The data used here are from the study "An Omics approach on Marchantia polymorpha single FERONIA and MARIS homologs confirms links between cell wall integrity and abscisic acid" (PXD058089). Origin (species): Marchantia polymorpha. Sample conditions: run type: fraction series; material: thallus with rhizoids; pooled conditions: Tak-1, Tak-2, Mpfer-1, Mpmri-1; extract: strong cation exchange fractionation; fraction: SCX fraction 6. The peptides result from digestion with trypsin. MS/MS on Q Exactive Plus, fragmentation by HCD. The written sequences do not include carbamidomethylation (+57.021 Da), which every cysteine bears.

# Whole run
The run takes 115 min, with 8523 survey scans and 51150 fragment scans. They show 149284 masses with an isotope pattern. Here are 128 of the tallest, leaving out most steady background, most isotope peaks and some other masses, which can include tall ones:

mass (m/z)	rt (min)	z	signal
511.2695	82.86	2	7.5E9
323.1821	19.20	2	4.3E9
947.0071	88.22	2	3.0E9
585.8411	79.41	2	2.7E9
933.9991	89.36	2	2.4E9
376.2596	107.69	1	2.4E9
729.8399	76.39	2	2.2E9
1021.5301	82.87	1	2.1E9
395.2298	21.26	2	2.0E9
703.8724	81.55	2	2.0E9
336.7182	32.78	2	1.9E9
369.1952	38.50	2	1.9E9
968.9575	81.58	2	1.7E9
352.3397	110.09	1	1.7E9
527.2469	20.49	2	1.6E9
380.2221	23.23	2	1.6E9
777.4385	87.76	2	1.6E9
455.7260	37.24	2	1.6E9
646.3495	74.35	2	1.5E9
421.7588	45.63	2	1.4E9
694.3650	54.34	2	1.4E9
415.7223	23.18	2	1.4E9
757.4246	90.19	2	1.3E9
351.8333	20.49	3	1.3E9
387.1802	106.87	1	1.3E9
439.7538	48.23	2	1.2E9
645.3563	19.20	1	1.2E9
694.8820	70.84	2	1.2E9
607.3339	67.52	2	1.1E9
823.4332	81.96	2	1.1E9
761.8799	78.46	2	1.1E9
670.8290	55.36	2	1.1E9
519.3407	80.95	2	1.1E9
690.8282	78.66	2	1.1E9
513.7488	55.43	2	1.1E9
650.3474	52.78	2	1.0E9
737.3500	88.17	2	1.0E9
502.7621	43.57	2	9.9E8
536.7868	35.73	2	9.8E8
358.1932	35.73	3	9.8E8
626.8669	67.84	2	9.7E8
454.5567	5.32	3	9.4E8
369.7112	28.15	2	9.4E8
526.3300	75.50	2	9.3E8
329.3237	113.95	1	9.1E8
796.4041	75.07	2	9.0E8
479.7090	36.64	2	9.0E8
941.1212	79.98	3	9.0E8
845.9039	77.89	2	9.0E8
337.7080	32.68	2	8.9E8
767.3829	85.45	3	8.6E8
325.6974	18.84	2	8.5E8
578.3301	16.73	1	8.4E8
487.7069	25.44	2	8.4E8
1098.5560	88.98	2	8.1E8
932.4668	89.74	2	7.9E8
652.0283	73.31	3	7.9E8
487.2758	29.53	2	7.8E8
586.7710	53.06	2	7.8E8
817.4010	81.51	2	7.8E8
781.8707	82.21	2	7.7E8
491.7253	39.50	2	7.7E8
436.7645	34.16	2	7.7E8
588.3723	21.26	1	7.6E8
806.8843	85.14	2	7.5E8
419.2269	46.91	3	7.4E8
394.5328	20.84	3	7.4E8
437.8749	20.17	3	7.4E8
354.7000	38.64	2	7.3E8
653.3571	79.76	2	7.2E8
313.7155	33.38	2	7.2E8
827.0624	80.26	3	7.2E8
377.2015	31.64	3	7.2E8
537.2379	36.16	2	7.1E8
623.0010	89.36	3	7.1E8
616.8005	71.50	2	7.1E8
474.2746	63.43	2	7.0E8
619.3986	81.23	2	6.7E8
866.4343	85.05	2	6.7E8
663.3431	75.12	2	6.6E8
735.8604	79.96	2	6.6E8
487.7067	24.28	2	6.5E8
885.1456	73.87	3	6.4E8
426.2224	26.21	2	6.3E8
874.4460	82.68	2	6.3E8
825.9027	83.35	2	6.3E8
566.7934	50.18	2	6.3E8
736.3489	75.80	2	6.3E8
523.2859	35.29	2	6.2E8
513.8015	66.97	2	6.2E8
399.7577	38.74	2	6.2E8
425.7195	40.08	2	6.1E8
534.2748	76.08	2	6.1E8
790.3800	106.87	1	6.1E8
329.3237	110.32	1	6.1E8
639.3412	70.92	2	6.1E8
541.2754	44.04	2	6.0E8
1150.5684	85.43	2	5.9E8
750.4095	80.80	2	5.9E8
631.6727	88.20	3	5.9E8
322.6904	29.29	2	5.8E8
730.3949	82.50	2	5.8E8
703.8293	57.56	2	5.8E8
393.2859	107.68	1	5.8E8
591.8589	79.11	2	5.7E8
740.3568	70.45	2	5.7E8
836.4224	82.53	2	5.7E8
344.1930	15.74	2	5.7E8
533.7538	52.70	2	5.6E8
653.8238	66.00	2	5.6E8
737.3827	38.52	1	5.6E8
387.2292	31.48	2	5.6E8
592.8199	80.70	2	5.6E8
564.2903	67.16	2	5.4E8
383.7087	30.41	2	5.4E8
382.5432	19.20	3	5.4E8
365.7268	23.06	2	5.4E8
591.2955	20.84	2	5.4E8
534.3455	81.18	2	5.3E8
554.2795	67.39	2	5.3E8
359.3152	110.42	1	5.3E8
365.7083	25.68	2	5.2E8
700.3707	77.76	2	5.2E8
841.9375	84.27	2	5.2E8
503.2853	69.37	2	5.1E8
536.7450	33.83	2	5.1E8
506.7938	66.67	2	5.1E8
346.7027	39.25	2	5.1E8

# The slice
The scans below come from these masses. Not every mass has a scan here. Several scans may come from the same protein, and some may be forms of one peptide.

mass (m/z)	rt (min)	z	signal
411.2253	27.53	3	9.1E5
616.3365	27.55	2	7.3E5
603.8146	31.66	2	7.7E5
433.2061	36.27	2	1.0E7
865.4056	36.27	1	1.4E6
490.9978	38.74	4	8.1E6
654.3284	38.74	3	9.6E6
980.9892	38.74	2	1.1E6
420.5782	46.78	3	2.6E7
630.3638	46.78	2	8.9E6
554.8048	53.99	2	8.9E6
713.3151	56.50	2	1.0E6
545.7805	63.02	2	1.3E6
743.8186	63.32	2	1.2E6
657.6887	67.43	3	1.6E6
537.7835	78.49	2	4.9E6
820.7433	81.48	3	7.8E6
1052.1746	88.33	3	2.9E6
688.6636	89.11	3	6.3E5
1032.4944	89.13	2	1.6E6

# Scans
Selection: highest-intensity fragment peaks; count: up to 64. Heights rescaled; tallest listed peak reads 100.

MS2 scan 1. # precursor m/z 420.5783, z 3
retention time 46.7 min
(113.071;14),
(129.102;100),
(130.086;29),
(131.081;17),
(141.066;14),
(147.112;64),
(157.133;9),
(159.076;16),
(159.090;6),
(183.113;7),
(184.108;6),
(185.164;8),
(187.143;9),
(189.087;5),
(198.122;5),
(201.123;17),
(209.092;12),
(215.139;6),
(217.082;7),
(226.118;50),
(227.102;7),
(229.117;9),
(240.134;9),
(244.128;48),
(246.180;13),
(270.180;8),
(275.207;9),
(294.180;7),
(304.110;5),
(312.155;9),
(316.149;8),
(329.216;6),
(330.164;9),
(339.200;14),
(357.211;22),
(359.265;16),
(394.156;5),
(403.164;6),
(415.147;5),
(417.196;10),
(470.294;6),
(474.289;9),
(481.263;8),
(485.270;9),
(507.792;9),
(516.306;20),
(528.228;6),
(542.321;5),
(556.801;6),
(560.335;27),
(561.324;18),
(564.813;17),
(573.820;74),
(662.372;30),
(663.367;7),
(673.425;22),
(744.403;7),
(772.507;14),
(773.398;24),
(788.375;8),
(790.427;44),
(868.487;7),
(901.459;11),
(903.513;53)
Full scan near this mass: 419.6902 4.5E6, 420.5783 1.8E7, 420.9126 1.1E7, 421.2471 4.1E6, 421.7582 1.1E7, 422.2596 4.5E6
Interpretation: IDKIQTSDLVK
How sure: almost certain
Lower-ranked matches: none in contention
Protein: 4a-hydroxytetrahydrobiopterin dehydratase (AXG93_2415s1570, A0A176VWP9)
Labelled peaks: 129.102 y1-H2O+, 130.086 y1-NH3+, 147.112 y1+, 189.087 int(TS), 201.123 a2+, 229.117 b2+, 244.128 int(DK), 246.180 y2+, 316.149 int(SDL), 329.216 a3+, 339.200 b3-H2O+, 357.211 b3+, 359.265 y3+, 417.196 int(TSDL), 470.294 b4+, 474.289 y4+, 485.270 int(DKIQ), 507.792 y9-NH3++, 516.306 y9++, 561.324 y5+, 564.813 y10-H2O++, 573.820 y10++, 662.372 y6+, 773.398 y7-NH3+, 790.427 y7+, 901.459 b8+, 903.513 y8+

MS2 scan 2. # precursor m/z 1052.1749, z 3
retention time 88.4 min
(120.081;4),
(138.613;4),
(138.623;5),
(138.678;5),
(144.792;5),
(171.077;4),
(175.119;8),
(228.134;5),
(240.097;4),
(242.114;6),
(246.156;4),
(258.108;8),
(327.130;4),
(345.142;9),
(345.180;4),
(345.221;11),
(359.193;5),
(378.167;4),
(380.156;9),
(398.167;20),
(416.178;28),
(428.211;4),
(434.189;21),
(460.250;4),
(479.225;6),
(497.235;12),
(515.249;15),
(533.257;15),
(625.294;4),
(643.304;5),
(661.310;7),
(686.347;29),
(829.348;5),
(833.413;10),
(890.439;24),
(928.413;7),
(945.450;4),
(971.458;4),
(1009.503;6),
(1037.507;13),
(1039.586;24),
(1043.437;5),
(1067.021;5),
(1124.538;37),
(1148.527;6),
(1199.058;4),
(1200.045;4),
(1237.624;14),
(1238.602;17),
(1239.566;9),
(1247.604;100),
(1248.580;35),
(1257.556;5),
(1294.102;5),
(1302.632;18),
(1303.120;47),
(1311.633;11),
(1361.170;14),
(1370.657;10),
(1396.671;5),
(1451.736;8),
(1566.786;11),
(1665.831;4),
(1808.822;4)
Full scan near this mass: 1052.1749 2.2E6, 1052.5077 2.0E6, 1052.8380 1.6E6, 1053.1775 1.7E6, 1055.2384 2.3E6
Interpretation: SSTSAVQPTYDQSHVDTLISFGFPEDVAR
How sure: almost certain
Lower-ranked matches: none in contention
Protein: Ubiquitin carboxyl-terminal hydrolase (AXG93_2381s1230, A0A176VP45)
Labelled peaks: 120.081 immonium F, 175.119 y1+, 228.134 int(VQ), 246.156 y2+, 258.108 b3-H2O+, 345.142 b4-H2O+, 345.221 y3+, 359.193 int(TSAV), 416.178 b5-H2O+, 434.189 b5+, 460.250 y4+, 515.249 b6-H2O+, 533.257 b6+, 643.304 b7-H2O+, 661.310 b7+, 686.347 y6+, 833.413 y7+, 890.439 y8+, 1009.503 y18++, 1037.507 y9+, 1067.021 y19++, 1124.538 y10+, 1148.527 y20++, 1199.058 y21++, 1237.624 y11+, 1238.602 y22-H2O++, 1247.604 y22++, 1302.632 y23-H2O++, 1303.120 y23-NH3++, 1311.633 y23++, 1361.170 y24++, 1396.671 y25++, 1451.736 y13+, 1566.786 y14+, 1665.831 y15+

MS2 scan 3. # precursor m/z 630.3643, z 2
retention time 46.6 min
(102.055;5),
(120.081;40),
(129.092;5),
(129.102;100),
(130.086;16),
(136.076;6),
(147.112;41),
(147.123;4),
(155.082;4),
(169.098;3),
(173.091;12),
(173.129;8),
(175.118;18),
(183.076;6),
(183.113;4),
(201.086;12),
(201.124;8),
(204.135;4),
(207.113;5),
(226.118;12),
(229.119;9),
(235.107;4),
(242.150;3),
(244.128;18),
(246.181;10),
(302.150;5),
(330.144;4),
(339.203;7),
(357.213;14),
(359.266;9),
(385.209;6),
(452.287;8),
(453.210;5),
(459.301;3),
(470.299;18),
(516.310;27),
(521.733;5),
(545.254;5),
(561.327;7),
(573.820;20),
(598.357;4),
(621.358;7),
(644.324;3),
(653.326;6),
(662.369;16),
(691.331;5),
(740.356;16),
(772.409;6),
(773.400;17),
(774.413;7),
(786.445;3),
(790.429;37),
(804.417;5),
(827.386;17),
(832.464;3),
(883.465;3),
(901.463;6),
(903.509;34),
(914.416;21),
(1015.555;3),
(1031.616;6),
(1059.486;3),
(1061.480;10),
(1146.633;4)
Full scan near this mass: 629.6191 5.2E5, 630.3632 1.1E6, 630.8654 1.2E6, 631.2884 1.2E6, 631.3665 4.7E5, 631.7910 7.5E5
The same neutral mass as scan 1, in a different charge state and at about the same time. Recurring here: that scan's y2+, y3+, y5+, y6+, y7+, y8+, y9++ and y10++.
Interpretation: IDKIQTSDLVK
How sure: almost certain
Lower-ranked matches: none in contention
Protein: 4a-hydroxytetrahydrobiopterin dehydratase (AXG93_2415s1570, A0A176VWP9)
Labelled peaks: 129.102 y1-H2O+, 130.086 y1-NH3+, 147.112 y1+, 201.124 a2+, 229.119 b2+, 242.150 int(IQ), 244.128 int(DK), 246.181 y2+, 339.203 b3-H2O+, 357.213 b3+, 359.266 y3+, 385.209 b7-NH3++, 452.287 b4-H2O+, 470.299 b4+, 516.310 y9++, 561.327 y5+, 573.820 y10++, 598.357 b5+, 621.358 prec-H2O++, 662.369 y6+, 772.409 y7-H2O+, 773.400 y7-NH3+, 786.445 b7+, 790.429 y7+, 883.465 b8-H2O+, 901.463 b8+, 903.509 y8+, 1031.616 y9+, 1146.633 y10+
Apparently also in the isolation window: EAFSSSTVYDR, 2+, precursor 631.29. Ions: 175.118 y1+, 201.086 b2+, 453.210 y3+, 653.326 y5+, 740.356 y6+, 827.386 y7+

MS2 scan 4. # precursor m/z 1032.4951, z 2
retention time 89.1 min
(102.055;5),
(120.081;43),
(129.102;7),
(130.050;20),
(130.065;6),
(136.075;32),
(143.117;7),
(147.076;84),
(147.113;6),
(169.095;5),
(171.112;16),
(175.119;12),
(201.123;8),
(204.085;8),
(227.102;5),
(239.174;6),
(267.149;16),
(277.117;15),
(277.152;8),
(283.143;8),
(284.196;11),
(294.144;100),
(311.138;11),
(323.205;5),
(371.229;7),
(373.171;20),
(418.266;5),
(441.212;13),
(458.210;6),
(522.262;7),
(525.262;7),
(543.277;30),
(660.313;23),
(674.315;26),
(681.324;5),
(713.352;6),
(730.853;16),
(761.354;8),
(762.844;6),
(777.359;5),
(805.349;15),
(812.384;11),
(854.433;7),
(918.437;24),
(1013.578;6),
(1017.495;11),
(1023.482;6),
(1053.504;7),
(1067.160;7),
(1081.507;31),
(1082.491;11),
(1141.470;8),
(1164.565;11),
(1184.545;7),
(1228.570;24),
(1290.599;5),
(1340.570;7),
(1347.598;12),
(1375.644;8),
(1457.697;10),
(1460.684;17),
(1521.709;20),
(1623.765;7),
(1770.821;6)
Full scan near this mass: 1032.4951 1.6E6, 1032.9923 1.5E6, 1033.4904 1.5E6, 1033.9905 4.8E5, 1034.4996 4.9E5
Interpretation: VALSGDPPKDM(ox)GYLYFFQ
How sure: highly likely
Lower-ranked matches: none in contention
Protein: Ubiquitin carboxyl-terminal hydrolase (AXG93_2381s1230, A0A176VP45)
Labelled peaks: 120.081 immonium F, 130.050 y1-NH3+, 136.075 immonium Y, 143.117 a2+, 147.076 y1+, 171.112 b2+, 201.123 int(LS), 277.117 y2-NH3+, 277.152 int(YL), 283.143 int(YF-CO), 284.196 b3+, 294.144 y2+, 311.138 int(YF), 323.205 int(PPK), 371.229 b4+, 373.171 int(LSGD), 441.212 y3+, 525.262 b6-H2O+, 543.277 b6+, 674.315 b13++, 730.853 b14++, 761.354 y12++, 812.384 b15++, 1023.482 prec-H2O++, 1184.545 b12+, 1457.697 y12-CH4SO+, 1460.684 b14+, 1521.709 y12+, 1623.765 b15+, 1770.821 b16+

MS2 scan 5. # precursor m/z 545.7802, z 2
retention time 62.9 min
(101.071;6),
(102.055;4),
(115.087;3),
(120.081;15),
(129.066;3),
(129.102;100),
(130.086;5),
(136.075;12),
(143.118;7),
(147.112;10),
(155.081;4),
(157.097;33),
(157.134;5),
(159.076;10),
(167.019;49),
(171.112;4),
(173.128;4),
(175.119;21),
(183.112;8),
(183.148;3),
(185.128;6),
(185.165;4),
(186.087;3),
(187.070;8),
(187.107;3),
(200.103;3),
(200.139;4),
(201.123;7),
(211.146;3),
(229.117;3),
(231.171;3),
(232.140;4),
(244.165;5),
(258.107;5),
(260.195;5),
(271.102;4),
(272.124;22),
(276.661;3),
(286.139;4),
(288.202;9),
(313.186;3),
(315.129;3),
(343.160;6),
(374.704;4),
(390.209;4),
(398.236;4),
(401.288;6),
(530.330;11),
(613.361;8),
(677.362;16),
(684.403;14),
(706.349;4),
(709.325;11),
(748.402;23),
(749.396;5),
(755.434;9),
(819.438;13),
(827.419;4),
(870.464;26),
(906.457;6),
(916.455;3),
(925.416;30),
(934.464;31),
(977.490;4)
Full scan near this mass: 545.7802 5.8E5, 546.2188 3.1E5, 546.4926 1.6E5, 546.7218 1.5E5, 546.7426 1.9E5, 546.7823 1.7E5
Interpretation: GVDAAM(ox)ELLR
How sure: almost certain
Lower-ranked matches: none in contention
Protein: Ubiquitin carboxyl-terminal hydrolase (AXG93_2381s1230, A0A176VP45)
Labelled peaks: 102.055 immonium E, 129.102 a2+, 157.097 b2+, 159.076 int(DA-CO), 175.119 y1+, 187.070 int(DA), 258.107 int(DAA), 272.124 b3+, 286.139 int(VDA), 288.202 y2+, 343.160 b4+, 374.704 y6++, 401.288 y3+, 530.330 y4+, 677.362 y5+, 684.403 y6-CH4SO+, 748.402 y6+, 755.434 y7-CH4SO+, 819.438 y7+, 870.464 y8-CH4SO+, 934.464 y8+

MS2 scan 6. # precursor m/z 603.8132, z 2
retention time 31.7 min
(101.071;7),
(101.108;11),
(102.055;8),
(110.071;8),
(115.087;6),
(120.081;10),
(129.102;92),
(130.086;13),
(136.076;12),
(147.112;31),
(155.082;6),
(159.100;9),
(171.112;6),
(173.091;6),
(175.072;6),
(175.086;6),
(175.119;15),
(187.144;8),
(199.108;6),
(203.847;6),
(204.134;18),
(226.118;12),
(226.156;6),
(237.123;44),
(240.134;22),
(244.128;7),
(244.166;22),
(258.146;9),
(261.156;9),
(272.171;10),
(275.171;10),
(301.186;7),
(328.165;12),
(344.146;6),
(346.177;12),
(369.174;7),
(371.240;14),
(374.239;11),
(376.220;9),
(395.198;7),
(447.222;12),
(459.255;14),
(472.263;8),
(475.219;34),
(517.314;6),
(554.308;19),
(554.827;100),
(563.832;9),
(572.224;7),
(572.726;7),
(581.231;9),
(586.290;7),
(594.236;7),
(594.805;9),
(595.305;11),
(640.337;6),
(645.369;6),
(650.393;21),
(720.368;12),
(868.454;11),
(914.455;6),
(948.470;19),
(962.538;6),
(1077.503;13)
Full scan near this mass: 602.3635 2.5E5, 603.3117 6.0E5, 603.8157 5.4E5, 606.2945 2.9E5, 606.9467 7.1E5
Interpretation: KEEVSAWTAGK as its M+1 isotope
How sure: almost certain
Lower-ranked matches: none in contention
Protein: Ubiquitin carboxyl-terminal hydrolase (AXG93_2381s1230, A0A176VP45)
Labelled peaks: 101.108 a1+, 102.055 immonium E, 129.102 y1-H2O+, 130.086 y1-NH3+, 147.112 y1+, 204.134 y2+, 240.134 b2-H2O+, 258.146 b2+, 275.171 y3+, 369.174 b3-H2O+, 376.220 y4+, 594.805 prec-NH3++, 595.305 prec-NH3++ isotope, 720.368 y7+, 948.470 y9+, 1077.503 y10+

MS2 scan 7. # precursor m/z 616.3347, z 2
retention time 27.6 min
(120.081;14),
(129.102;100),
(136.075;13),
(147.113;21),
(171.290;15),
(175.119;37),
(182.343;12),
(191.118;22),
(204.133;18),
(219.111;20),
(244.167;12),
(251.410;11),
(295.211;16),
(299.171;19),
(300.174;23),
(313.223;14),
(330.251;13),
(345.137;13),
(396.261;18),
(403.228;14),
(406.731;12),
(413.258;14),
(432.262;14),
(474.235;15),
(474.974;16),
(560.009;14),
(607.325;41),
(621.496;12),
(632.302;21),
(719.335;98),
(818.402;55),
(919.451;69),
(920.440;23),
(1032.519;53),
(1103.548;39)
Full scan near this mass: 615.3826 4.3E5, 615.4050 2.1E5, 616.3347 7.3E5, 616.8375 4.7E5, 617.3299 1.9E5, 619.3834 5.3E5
Interpretation: KALTVSGGDVER
How sure: almost certain
Lower-ranked matches: none in contention
Protein: Ubiquitin carboxyl-terminal hydrolase (AXG93_2381s1230, A0A176VP45)
Labelled peaks: 175.119 y1+, 295.211 b3-H2O+, 313.223 b3+, 396.261 b4-H2O+, 403.228 y3+, 607.325 prec-H2O++, 632.302 y6+, 719.335 y7+, 818.402 y8+, 919.451 y9+, 1032.519 y10+, 1103.548 y11+

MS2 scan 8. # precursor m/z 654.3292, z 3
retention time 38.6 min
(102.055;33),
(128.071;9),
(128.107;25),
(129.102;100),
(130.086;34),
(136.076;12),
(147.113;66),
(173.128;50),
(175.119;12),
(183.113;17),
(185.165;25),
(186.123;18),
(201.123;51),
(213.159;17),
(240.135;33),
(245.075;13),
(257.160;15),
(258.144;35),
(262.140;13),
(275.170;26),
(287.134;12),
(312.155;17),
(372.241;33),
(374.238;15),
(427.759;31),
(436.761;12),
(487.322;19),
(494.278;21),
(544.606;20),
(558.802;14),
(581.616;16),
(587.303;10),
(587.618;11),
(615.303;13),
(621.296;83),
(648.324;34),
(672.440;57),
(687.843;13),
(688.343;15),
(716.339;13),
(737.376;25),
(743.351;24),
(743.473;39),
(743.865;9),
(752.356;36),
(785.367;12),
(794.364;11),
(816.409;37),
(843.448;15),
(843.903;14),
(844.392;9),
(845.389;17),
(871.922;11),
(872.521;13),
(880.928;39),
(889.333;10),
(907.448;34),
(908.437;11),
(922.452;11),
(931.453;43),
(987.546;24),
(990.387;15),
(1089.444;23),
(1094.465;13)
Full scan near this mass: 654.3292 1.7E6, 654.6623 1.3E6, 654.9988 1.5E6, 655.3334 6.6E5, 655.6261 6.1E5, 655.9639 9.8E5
Interpretation: VTEKEEEEDEAGKLVQK
How sure: almost certain
Lower-ranked matches: none in contention
Protein: Ubiquitin carboxyl-terminal hydrolase (AXG93_2381s1230, A0A176VP45)
Labelled peaks: 102.055 immonium E, 129.102 y1-H2O+, 130.086 y1-NH3+, 147.113 y1+, 173.128 a2+, 183.113 b2-H2O+, 185.165 int(LV-CO), 186.123 int(GK), 201.123 b2+, 213.159 int(LV), 245.075 int(ED), 257.160 y2-H2O+, 258.144 y2-NH3+, 275.170 y2+, 312.155 b3-H2O+, 372.241 y7++, 374.238 y3+, 427.759 y8-H2O++, 436.761 y8++, 487.322 y4+, 494.278 y9++, 544.606 y14+++, 558.802 y10++, 587.303 b5+, 587.618 y15+++, 648.324 prec-H2O+++, 672.440 y6+, 687.843 y12++, 688.343 y12++ isotope, 716.339 b6+, 743.351 y13-H2O++, 743.473 y7+, 752.356 y13++, 785.367 b14-H2O++, 794.364 b14++, 816.409 y14++, 843.903 b15++, 845.389 b7+, 871.922 y15-H2O++, 872.521 y8+, 880.928 y15++, 922.452 y16-H2O++, 931.453 y16++, 987.546 y9+, 1089.444 b9+

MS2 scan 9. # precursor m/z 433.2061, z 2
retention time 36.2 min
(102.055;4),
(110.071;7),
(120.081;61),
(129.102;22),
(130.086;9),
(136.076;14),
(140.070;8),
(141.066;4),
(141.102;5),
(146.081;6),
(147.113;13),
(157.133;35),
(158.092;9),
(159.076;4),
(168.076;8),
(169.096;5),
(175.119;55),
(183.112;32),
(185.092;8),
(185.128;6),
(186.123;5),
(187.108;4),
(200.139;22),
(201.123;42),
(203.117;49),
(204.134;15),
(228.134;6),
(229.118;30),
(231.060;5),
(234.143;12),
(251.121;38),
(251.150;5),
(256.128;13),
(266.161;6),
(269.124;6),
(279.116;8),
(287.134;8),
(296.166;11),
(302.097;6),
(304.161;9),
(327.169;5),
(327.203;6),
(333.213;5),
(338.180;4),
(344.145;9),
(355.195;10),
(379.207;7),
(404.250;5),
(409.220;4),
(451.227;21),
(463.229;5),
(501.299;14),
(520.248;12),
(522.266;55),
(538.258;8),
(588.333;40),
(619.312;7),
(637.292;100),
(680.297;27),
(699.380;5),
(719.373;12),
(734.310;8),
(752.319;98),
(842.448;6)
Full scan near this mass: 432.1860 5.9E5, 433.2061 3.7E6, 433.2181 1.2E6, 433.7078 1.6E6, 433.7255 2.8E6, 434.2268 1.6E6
Interpretation: LDDAFER
How sure: almost certain
Lower-ranked matches: none in contention
Protein: Ubiquitin carboxyl-terminal hydrolase (AXG93_2381s1230, A0A176VP45)
Labelled peaks: 102.055 immonium E, 120.081 immonium F, 158.092 y1-NH3+, 175.119 y1+, 201.123 a2+, 229.118 b2+, 231.060 int(DD), 287.134 y2-NH3+, 302.097 int(DDA), 304.161 y2+, 344.145 b3+, 451.227 y3+, 522.266 y4+, 637.292 y5+, 734.310 y6-H2O+, 752.319 y6+

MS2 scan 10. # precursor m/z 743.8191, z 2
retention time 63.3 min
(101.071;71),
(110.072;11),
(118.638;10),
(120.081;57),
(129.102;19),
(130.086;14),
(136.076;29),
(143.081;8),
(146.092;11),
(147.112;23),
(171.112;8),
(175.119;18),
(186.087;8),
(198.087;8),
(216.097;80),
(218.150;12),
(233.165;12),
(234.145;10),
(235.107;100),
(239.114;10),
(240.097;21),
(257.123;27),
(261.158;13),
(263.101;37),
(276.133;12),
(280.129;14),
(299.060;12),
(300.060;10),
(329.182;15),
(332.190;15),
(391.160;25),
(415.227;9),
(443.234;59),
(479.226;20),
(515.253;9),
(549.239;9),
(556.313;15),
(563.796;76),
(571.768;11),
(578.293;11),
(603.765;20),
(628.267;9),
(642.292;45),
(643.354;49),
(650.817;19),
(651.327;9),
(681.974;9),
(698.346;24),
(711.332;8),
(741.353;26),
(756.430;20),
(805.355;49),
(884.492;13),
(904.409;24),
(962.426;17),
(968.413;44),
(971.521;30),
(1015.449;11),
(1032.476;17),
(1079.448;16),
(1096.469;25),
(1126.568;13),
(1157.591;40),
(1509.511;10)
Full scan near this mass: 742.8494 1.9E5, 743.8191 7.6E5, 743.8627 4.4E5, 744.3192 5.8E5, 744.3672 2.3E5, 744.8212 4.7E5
Interpretation: DFQQYYYM(ox)NAK
How sure: almost certain
Lower-ranked matches: none in contention
Protein: Ubiquitin carboxyl-terminal hydrolase (AXG93_2381s1230, A0A176VP45)
Labelled peaks: 101.071 immonium Q, 120.081 immonium F, 129.102 y1-H2O+, 130.086 y1-NH3+, 136.076 immonium Y, 147.112 y1+, 218.150 y2+, 235.107 a2+, 263.101 b2+, 332.190 y3+, 391.160 b3+, 415.227 y4-CH4SO+, 479.226 y4+, 578.293 y5-CH4SO+, 642.292 y5+, 741.353 y6-CH4SO+, 805.355 y6+, 968.413 y7+, 1032.476 y8-CH4SO+, 1079.448 y8-NH3+, 1096.469 y8+

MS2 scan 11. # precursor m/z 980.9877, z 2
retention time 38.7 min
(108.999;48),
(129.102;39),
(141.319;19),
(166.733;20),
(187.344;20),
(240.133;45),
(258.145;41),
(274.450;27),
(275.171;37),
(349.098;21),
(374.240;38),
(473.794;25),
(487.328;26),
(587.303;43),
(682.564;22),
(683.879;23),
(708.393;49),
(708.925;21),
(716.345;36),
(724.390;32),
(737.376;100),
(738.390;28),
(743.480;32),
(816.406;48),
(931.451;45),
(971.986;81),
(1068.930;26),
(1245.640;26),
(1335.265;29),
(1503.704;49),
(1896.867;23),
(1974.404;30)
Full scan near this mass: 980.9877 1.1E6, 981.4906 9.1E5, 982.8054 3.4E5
The same neutral mass as scan 8, in a different charge state and at about the same time. Shared peaks include scan 8's b5+, b6+, y2+, y3+, y4+, y7+, y14++ and y16++.
Interpretation: VTEKEEEEDEAGKLVQK
How sure: almost certain
Lower-ranked matches: none in contention
Protein: Ubiquitin carboxyl-terminal hydrolase (AXG93_2381s1230, A0A176VP45)
Labelled peaks: 129.102 y1-H2O+, 258.145 y2-NH3+, 275.171 y2+, 374.240 y3+, 487.328 y4+, 587.303 b5+, 716.345 b6+, 743.480 y7+, 816.406 y14++, 931.451 y16++, 971.986 prec-H2O++, 1245.640 y11+, 1503.704 y13+

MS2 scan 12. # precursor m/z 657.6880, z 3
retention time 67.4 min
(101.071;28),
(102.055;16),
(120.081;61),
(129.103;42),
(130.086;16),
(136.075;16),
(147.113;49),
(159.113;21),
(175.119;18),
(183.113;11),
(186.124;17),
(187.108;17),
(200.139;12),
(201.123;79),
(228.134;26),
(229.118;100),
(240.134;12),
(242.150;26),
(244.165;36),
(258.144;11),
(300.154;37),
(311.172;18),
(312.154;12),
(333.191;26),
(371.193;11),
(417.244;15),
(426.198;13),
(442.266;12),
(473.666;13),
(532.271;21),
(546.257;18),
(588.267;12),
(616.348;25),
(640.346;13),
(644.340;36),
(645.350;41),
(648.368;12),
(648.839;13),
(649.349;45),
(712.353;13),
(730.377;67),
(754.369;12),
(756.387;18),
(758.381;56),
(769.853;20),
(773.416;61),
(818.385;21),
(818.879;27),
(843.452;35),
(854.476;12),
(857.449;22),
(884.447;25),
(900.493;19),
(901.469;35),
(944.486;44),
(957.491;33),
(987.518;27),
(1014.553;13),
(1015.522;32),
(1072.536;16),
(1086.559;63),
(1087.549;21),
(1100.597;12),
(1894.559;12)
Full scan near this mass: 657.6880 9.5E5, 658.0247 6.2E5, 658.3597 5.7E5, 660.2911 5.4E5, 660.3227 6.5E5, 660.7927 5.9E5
Interpretation: KQVSESALNLQQLDNGVK
How sure: almost certain
Lower-ranked matches: none in contention
Protein: Ubiquitin carboxyl-terminal hydrolase (AXG93_2381s1230, A0A176VP45)
Labelled peaks: 101.071 immonium Q, 102.055 immonium E, 120.081 b2-H2O++, 129.103 y1-H2O+, 130.086 y1-NH3+, 147.113 y1+, 240.134 b2-NH3+, 417.244 y4+, 532.271 y5+, 645.350 y6+, 712.353 b7-H2O+, 730.377 b7+, 756.387 y7-NH3+, 773.416 y7+, 843.452 b8+, 884.447 y8-NH3+, 901.469 y8+, 957.491 b9+, 1014.553 y9+
Apparently also in the isolation window: VEAASVNPVDWK, 2+, precursor 657.83. Ions: 229.118 b2+, 300.154 b3+, 333.191 y2+, 371.193 b4+, 644.340 y5+, 758.381 y6+, 857.449 y7+, 944.486 y8+, 1015.522 y9+, 1086.559 y10+

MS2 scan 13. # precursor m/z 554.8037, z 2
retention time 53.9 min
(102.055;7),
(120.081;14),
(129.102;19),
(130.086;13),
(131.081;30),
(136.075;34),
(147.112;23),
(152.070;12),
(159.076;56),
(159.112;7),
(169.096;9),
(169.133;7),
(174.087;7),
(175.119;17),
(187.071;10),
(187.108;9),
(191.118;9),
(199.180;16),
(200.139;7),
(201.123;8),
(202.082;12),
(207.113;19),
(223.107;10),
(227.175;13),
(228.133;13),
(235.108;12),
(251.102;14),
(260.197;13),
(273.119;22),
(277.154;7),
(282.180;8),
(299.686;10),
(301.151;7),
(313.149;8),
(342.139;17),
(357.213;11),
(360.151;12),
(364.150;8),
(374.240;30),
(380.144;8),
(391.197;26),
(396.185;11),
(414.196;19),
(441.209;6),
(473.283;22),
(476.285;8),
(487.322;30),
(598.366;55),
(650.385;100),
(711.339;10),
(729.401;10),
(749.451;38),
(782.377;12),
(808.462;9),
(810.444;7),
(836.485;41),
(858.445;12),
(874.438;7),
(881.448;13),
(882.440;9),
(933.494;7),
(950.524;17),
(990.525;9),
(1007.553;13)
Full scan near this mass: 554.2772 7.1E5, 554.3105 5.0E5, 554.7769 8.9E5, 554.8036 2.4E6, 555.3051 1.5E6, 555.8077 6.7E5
Interpretation: TGNSVYLNIK
How sure: almost certain
Lower-ranked matches: none in contention
Protein: Ubiquitin carboxyl-terminal hydrolase (AXG93_2381s1230, A0A176VP45)
Labelled peaks: 129.102 y1-H2O+, 130.086 y1-NH3+, 131.081 a2+, 136.075 immonium Y, 147.112 y1+, 159.076 b2+, 159.112 int(SV-CO), 169.096 int(SV-H2O), 174.087 int(NS-CO), 187.108 int(SV), 200.139 int(LN-CO), 202.082 int(NS), 228.133 int(LN), 260.197 y2+, 273.119 b3+, 277.154 int(YL), 301.151 int(NSV), 342.139 b4-H2O+, 357.213 y3-NH3+, 360.151 b4+, 374.240 y3+, 391.197 int(YLN), 441.209 b5-H2O+, 487.322 y4+, 650.385 y5+, 749.451 y6+, 836.485 y7+, 933.494 y8-NH3+, 950.524 y8+, 990.525 y9-NH3+, 1007.553 y9+

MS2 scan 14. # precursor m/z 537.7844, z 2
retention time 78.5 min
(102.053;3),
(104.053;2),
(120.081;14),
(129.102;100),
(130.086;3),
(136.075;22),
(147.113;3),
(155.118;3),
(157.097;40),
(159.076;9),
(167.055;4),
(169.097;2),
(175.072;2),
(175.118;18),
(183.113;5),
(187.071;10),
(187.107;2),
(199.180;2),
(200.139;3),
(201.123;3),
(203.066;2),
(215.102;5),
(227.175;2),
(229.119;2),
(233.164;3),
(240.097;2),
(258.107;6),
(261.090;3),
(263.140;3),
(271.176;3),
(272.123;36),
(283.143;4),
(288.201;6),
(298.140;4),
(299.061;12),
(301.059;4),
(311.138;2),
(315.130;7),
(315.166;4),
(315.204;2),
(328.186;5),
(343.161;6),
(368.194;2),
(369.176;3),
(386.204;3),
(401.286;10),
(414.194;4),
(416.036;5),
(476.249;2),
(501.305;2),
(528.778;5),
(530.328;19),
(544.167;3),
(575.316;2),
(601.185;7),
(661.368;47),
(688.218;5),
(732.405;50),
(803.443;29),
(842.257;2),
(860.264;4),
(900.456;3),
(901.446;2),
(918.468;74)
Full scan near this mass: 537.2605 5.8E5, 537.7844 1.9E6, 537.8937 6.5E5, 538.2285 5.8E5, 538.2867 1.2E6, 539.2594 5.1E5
Compared with scan 5, the neutral mass is about 15.99 Da lighter. Shared peaks include scan 5's b2+, b3+, b4+, y1+, y2+, y3+ and y4+. Moved by the same mass: that scan's y5+ to 661.368, y6+ to 732.405, y7+ to 803.443, y8+ to 918.468.
Interpretation: GVDAAMELLR
How sure: almost certain
Lower-ranked matches: none in contention
Protein: Ubiquitin carboxyl-terminal hydrolase (AXG93_2381s1230, A0A176VP45)
Labelled peaks: 104.053 immonium M, 129.102 a2+, 157.097 b2+, 159.076 int(DA-CO), 175.118 y1+, 187.071 int(DA), 187.107 int(VD-CO), 199.180 int(LL-CO), 215.102 int(VD), 227.175 int(LL), 258.107 int(DAA), 261.090 int(ME), 271.176 y2-NH3+, 272.123 b3+, 288.201 y2+, 315.166 a4+, 343.161 b4+, 386.204 a5+, 401.286 y3+, 414.194 b5+, 528.778 prec-H2O++, 530.328 y4+, 661.368 y5+, 732.405 y6+, 803.443 y7+, 901.446 y8-NH3+, 918.468 y8+

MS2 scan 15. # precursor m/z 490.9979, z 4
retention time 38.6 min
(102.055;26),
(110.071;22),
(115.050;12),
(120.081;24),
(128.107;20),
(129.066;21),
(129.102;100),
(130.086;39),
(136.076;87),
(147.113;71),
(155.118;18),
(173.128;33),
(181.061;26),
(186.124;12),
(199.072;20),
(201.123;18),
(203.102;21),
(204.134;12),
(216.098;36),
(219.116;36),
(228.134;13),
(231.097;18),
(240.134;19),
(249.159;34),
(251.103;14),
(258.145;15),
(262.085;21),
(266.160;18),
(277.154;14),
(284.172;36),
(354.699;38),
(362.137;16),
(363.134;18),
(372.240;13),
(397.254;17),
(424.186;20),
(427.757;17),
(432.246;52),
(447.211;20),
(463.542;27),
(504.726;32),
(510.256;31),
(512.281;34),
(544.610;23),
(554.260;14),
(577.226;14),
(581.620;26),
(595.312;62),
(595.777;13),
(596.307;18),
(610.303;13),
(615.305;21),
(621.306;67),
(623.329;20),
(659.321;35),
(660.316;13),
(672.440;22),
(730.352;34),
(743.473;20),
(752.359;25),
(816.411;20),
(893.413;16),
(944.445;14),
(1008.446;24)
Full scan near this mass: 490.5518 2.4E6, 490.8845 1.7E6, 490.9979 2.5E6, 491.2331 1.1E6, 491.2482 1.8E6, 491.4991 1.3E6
Same neutral mass as scan 8, at another charge and at about the same time. Recurring here: scan 8's b2+, y1+, y6+, y7+, y7++, y13++, y14++ and y14+++.
Interpretation: VTEKEEEEDEAGKLVQK
How sure: almost certain
Lower-ranked matches: none in contention
Protein: Ubiquitin carboxyl-terminal hydrolase (AXG93_2381s1230, A0A176VP45)
Labelled peaks: 102.055 immonium E, 129.102 y1-H2O+, 130.086 y1-NH3+, 147.113 y1+, 173.128 a2+, 201.123 b2+, 258.145 y2-NH3+, 372.240 y7++, 427.757 y8-H2O++, 544.610 y14+++, 621.306 y16+++, 672.440 y6+, 743.473 y7+, 752.359 y13++, 816.411 y14++

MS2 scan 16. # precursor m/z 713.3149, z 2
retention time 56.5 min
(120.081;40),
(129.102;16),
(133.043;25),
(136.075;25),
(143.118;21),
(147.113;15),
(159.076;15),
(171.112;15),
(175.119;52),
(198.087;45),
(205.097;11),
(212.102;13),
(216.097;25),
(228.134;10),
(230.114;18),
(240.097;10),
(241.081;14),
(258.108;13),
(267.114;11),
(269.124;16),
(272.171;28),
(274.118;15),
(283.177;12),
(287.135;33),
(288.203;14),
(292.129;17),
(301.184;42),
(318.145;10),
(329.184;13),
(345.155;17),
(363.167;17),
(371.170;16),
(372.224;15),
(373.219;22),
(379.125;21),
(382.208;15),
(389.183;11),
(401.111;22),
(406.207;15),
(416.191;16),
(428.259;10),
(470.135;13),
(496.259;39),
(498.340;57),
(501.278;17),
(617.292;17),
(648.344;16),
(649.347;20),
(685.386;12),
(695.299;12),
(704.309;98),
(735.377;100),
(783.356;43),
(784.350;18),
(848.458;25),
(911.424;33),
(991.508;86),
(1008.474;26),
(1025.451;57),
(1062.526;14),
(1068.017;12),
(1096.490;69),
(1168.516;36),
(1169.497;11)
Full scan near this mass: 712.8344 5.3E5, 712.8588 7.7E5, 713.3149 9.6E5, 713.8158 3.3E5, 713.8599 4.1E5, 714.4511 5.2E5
Interpretation: QECCISFQTPR
How sure: almost certain
Lower-ranked matches: none in contention
Protein: Ubiquitin carboxyl-terminal hydrolase (AXG93_2381s1230, A0A176VP45)
Labelled peaks: 120.081 immonium F, 133.043 immonium C(cam), 175.119 y1+, 230.114 a2+, 240.097 b2-H2O+, 241.081 b2-NH3+, 258.108 b2+, 272.171 y2+, 345.155 int(SFQ-H2O), 363.167 int(SFQ), 373.219 y3+, 401.111 b3-NH3+, 501.278 y4+, 648.344 y5+, 704.309 prec-H2O++, 735.377 y6+, 848.458 y7+, 1168.516 y9+

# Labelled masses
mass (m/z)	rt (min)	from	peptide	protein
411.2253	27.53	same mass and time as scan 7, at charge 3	KALTVSGGDVER	Ubiquitin carboxyl-terminal hydrolase (A0A176VP45)
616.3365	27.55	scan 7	KALTVSGGDVER	Ubiquitin carboxyl-terminal hydrolase (A0A176VP45)
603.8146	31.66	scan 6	KEEVSAWTAGK as its M+1 isotope	Ubiquitin carboxyl-terminal hydrolase (A0A176VP45)
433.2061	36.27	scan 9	LDDAFER	Ubiquitin carboxyl-terminal hydrolase (A0A176VP45)
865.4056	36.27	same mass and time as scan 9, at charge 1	LDDAFER	Ubiquitin carboxyl-terminal hydrolase (A0A176VP45)
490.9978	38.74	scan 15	VTEKEEEEDEAGKLVQK	Ubiquitin carboxyl-terminal hydrolase (A0A176VP45)
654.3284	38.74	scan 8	VTEKEEEEDEAGKLVQK	Ubiquitin carboxyl-terminal hydrolase (A0A176VP45)
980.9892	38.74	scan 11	VTEKEEEEDEAGKLVQK	Ubiquitin carboxyl-terminal hydrolase (A0A176VP45)
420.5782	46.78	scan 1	IDKIQTSDLVK	4a-hydroxytetrahydrobiopterin dehydratase (A0A176VWP9)
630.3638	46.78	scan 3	IDKIQTSDLVK	4a-hydroxytetrahydrobiopterin dehydratase (A0A176VWP9)
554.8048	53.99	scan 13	TGNSVYLNIK	Ubiquitin carboxyl-terminal hydrolase (A0A176VP45)
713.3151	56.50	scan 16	QECCISFQTPR	Ubiquitin carboxyl-terminal hydrolase (A0A176VP45)
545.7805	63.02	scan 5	GVDAAM(ox)ELLR	Ubiquitin carboxyl-terminal hydrolase (A0A176VP45)
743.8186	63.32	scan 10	DFQQYYYM(ox)NAK	Ubiquitin carboxyl-terminal hydrolase (A0A176VP45)
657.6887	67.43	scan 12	KQVSESALNLQQLDNGVK	Ubiquitin carboxyl-terminal hydrolase (A0A176VP45)
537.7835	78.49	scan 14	GVDAAMELLR	Ubiquitin carboxyl-terminal hydrolase (A0A176VP45)
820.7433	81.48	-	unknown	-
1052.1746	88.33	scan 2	SSTSAVQPTYDQSHVDTLISFGFPEDVAR	Ubiquitin carboxyl-terminal hydrolase (A0A176VP45)
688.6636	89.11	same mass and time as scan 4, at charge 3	VALSGDPPKDM(ox)GYLYFFQ	Ubiquitin carboxyl-terminal hydrolase (A0A176VP45)
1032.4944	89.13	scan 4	VALSGDPPKDM(ox)GYLYFFQ	Ubiquitin carboxyl-terminal hydrolase (A0A176VP45)

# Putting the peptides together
- Scans 2, 4, 5, 6, 7, 8, 9, 10, 11, 12, 13, 14, 15 and 16: 11 peptides of Ubiquitin carboxyl-terminal hydrolase (AXG93_2381s1230, A0A176VP45). These scans cover residues 2-11, 29-39, 66-75, 150-178, 337-354, 386-402, 679-719 and 795-812 of its 816 residues.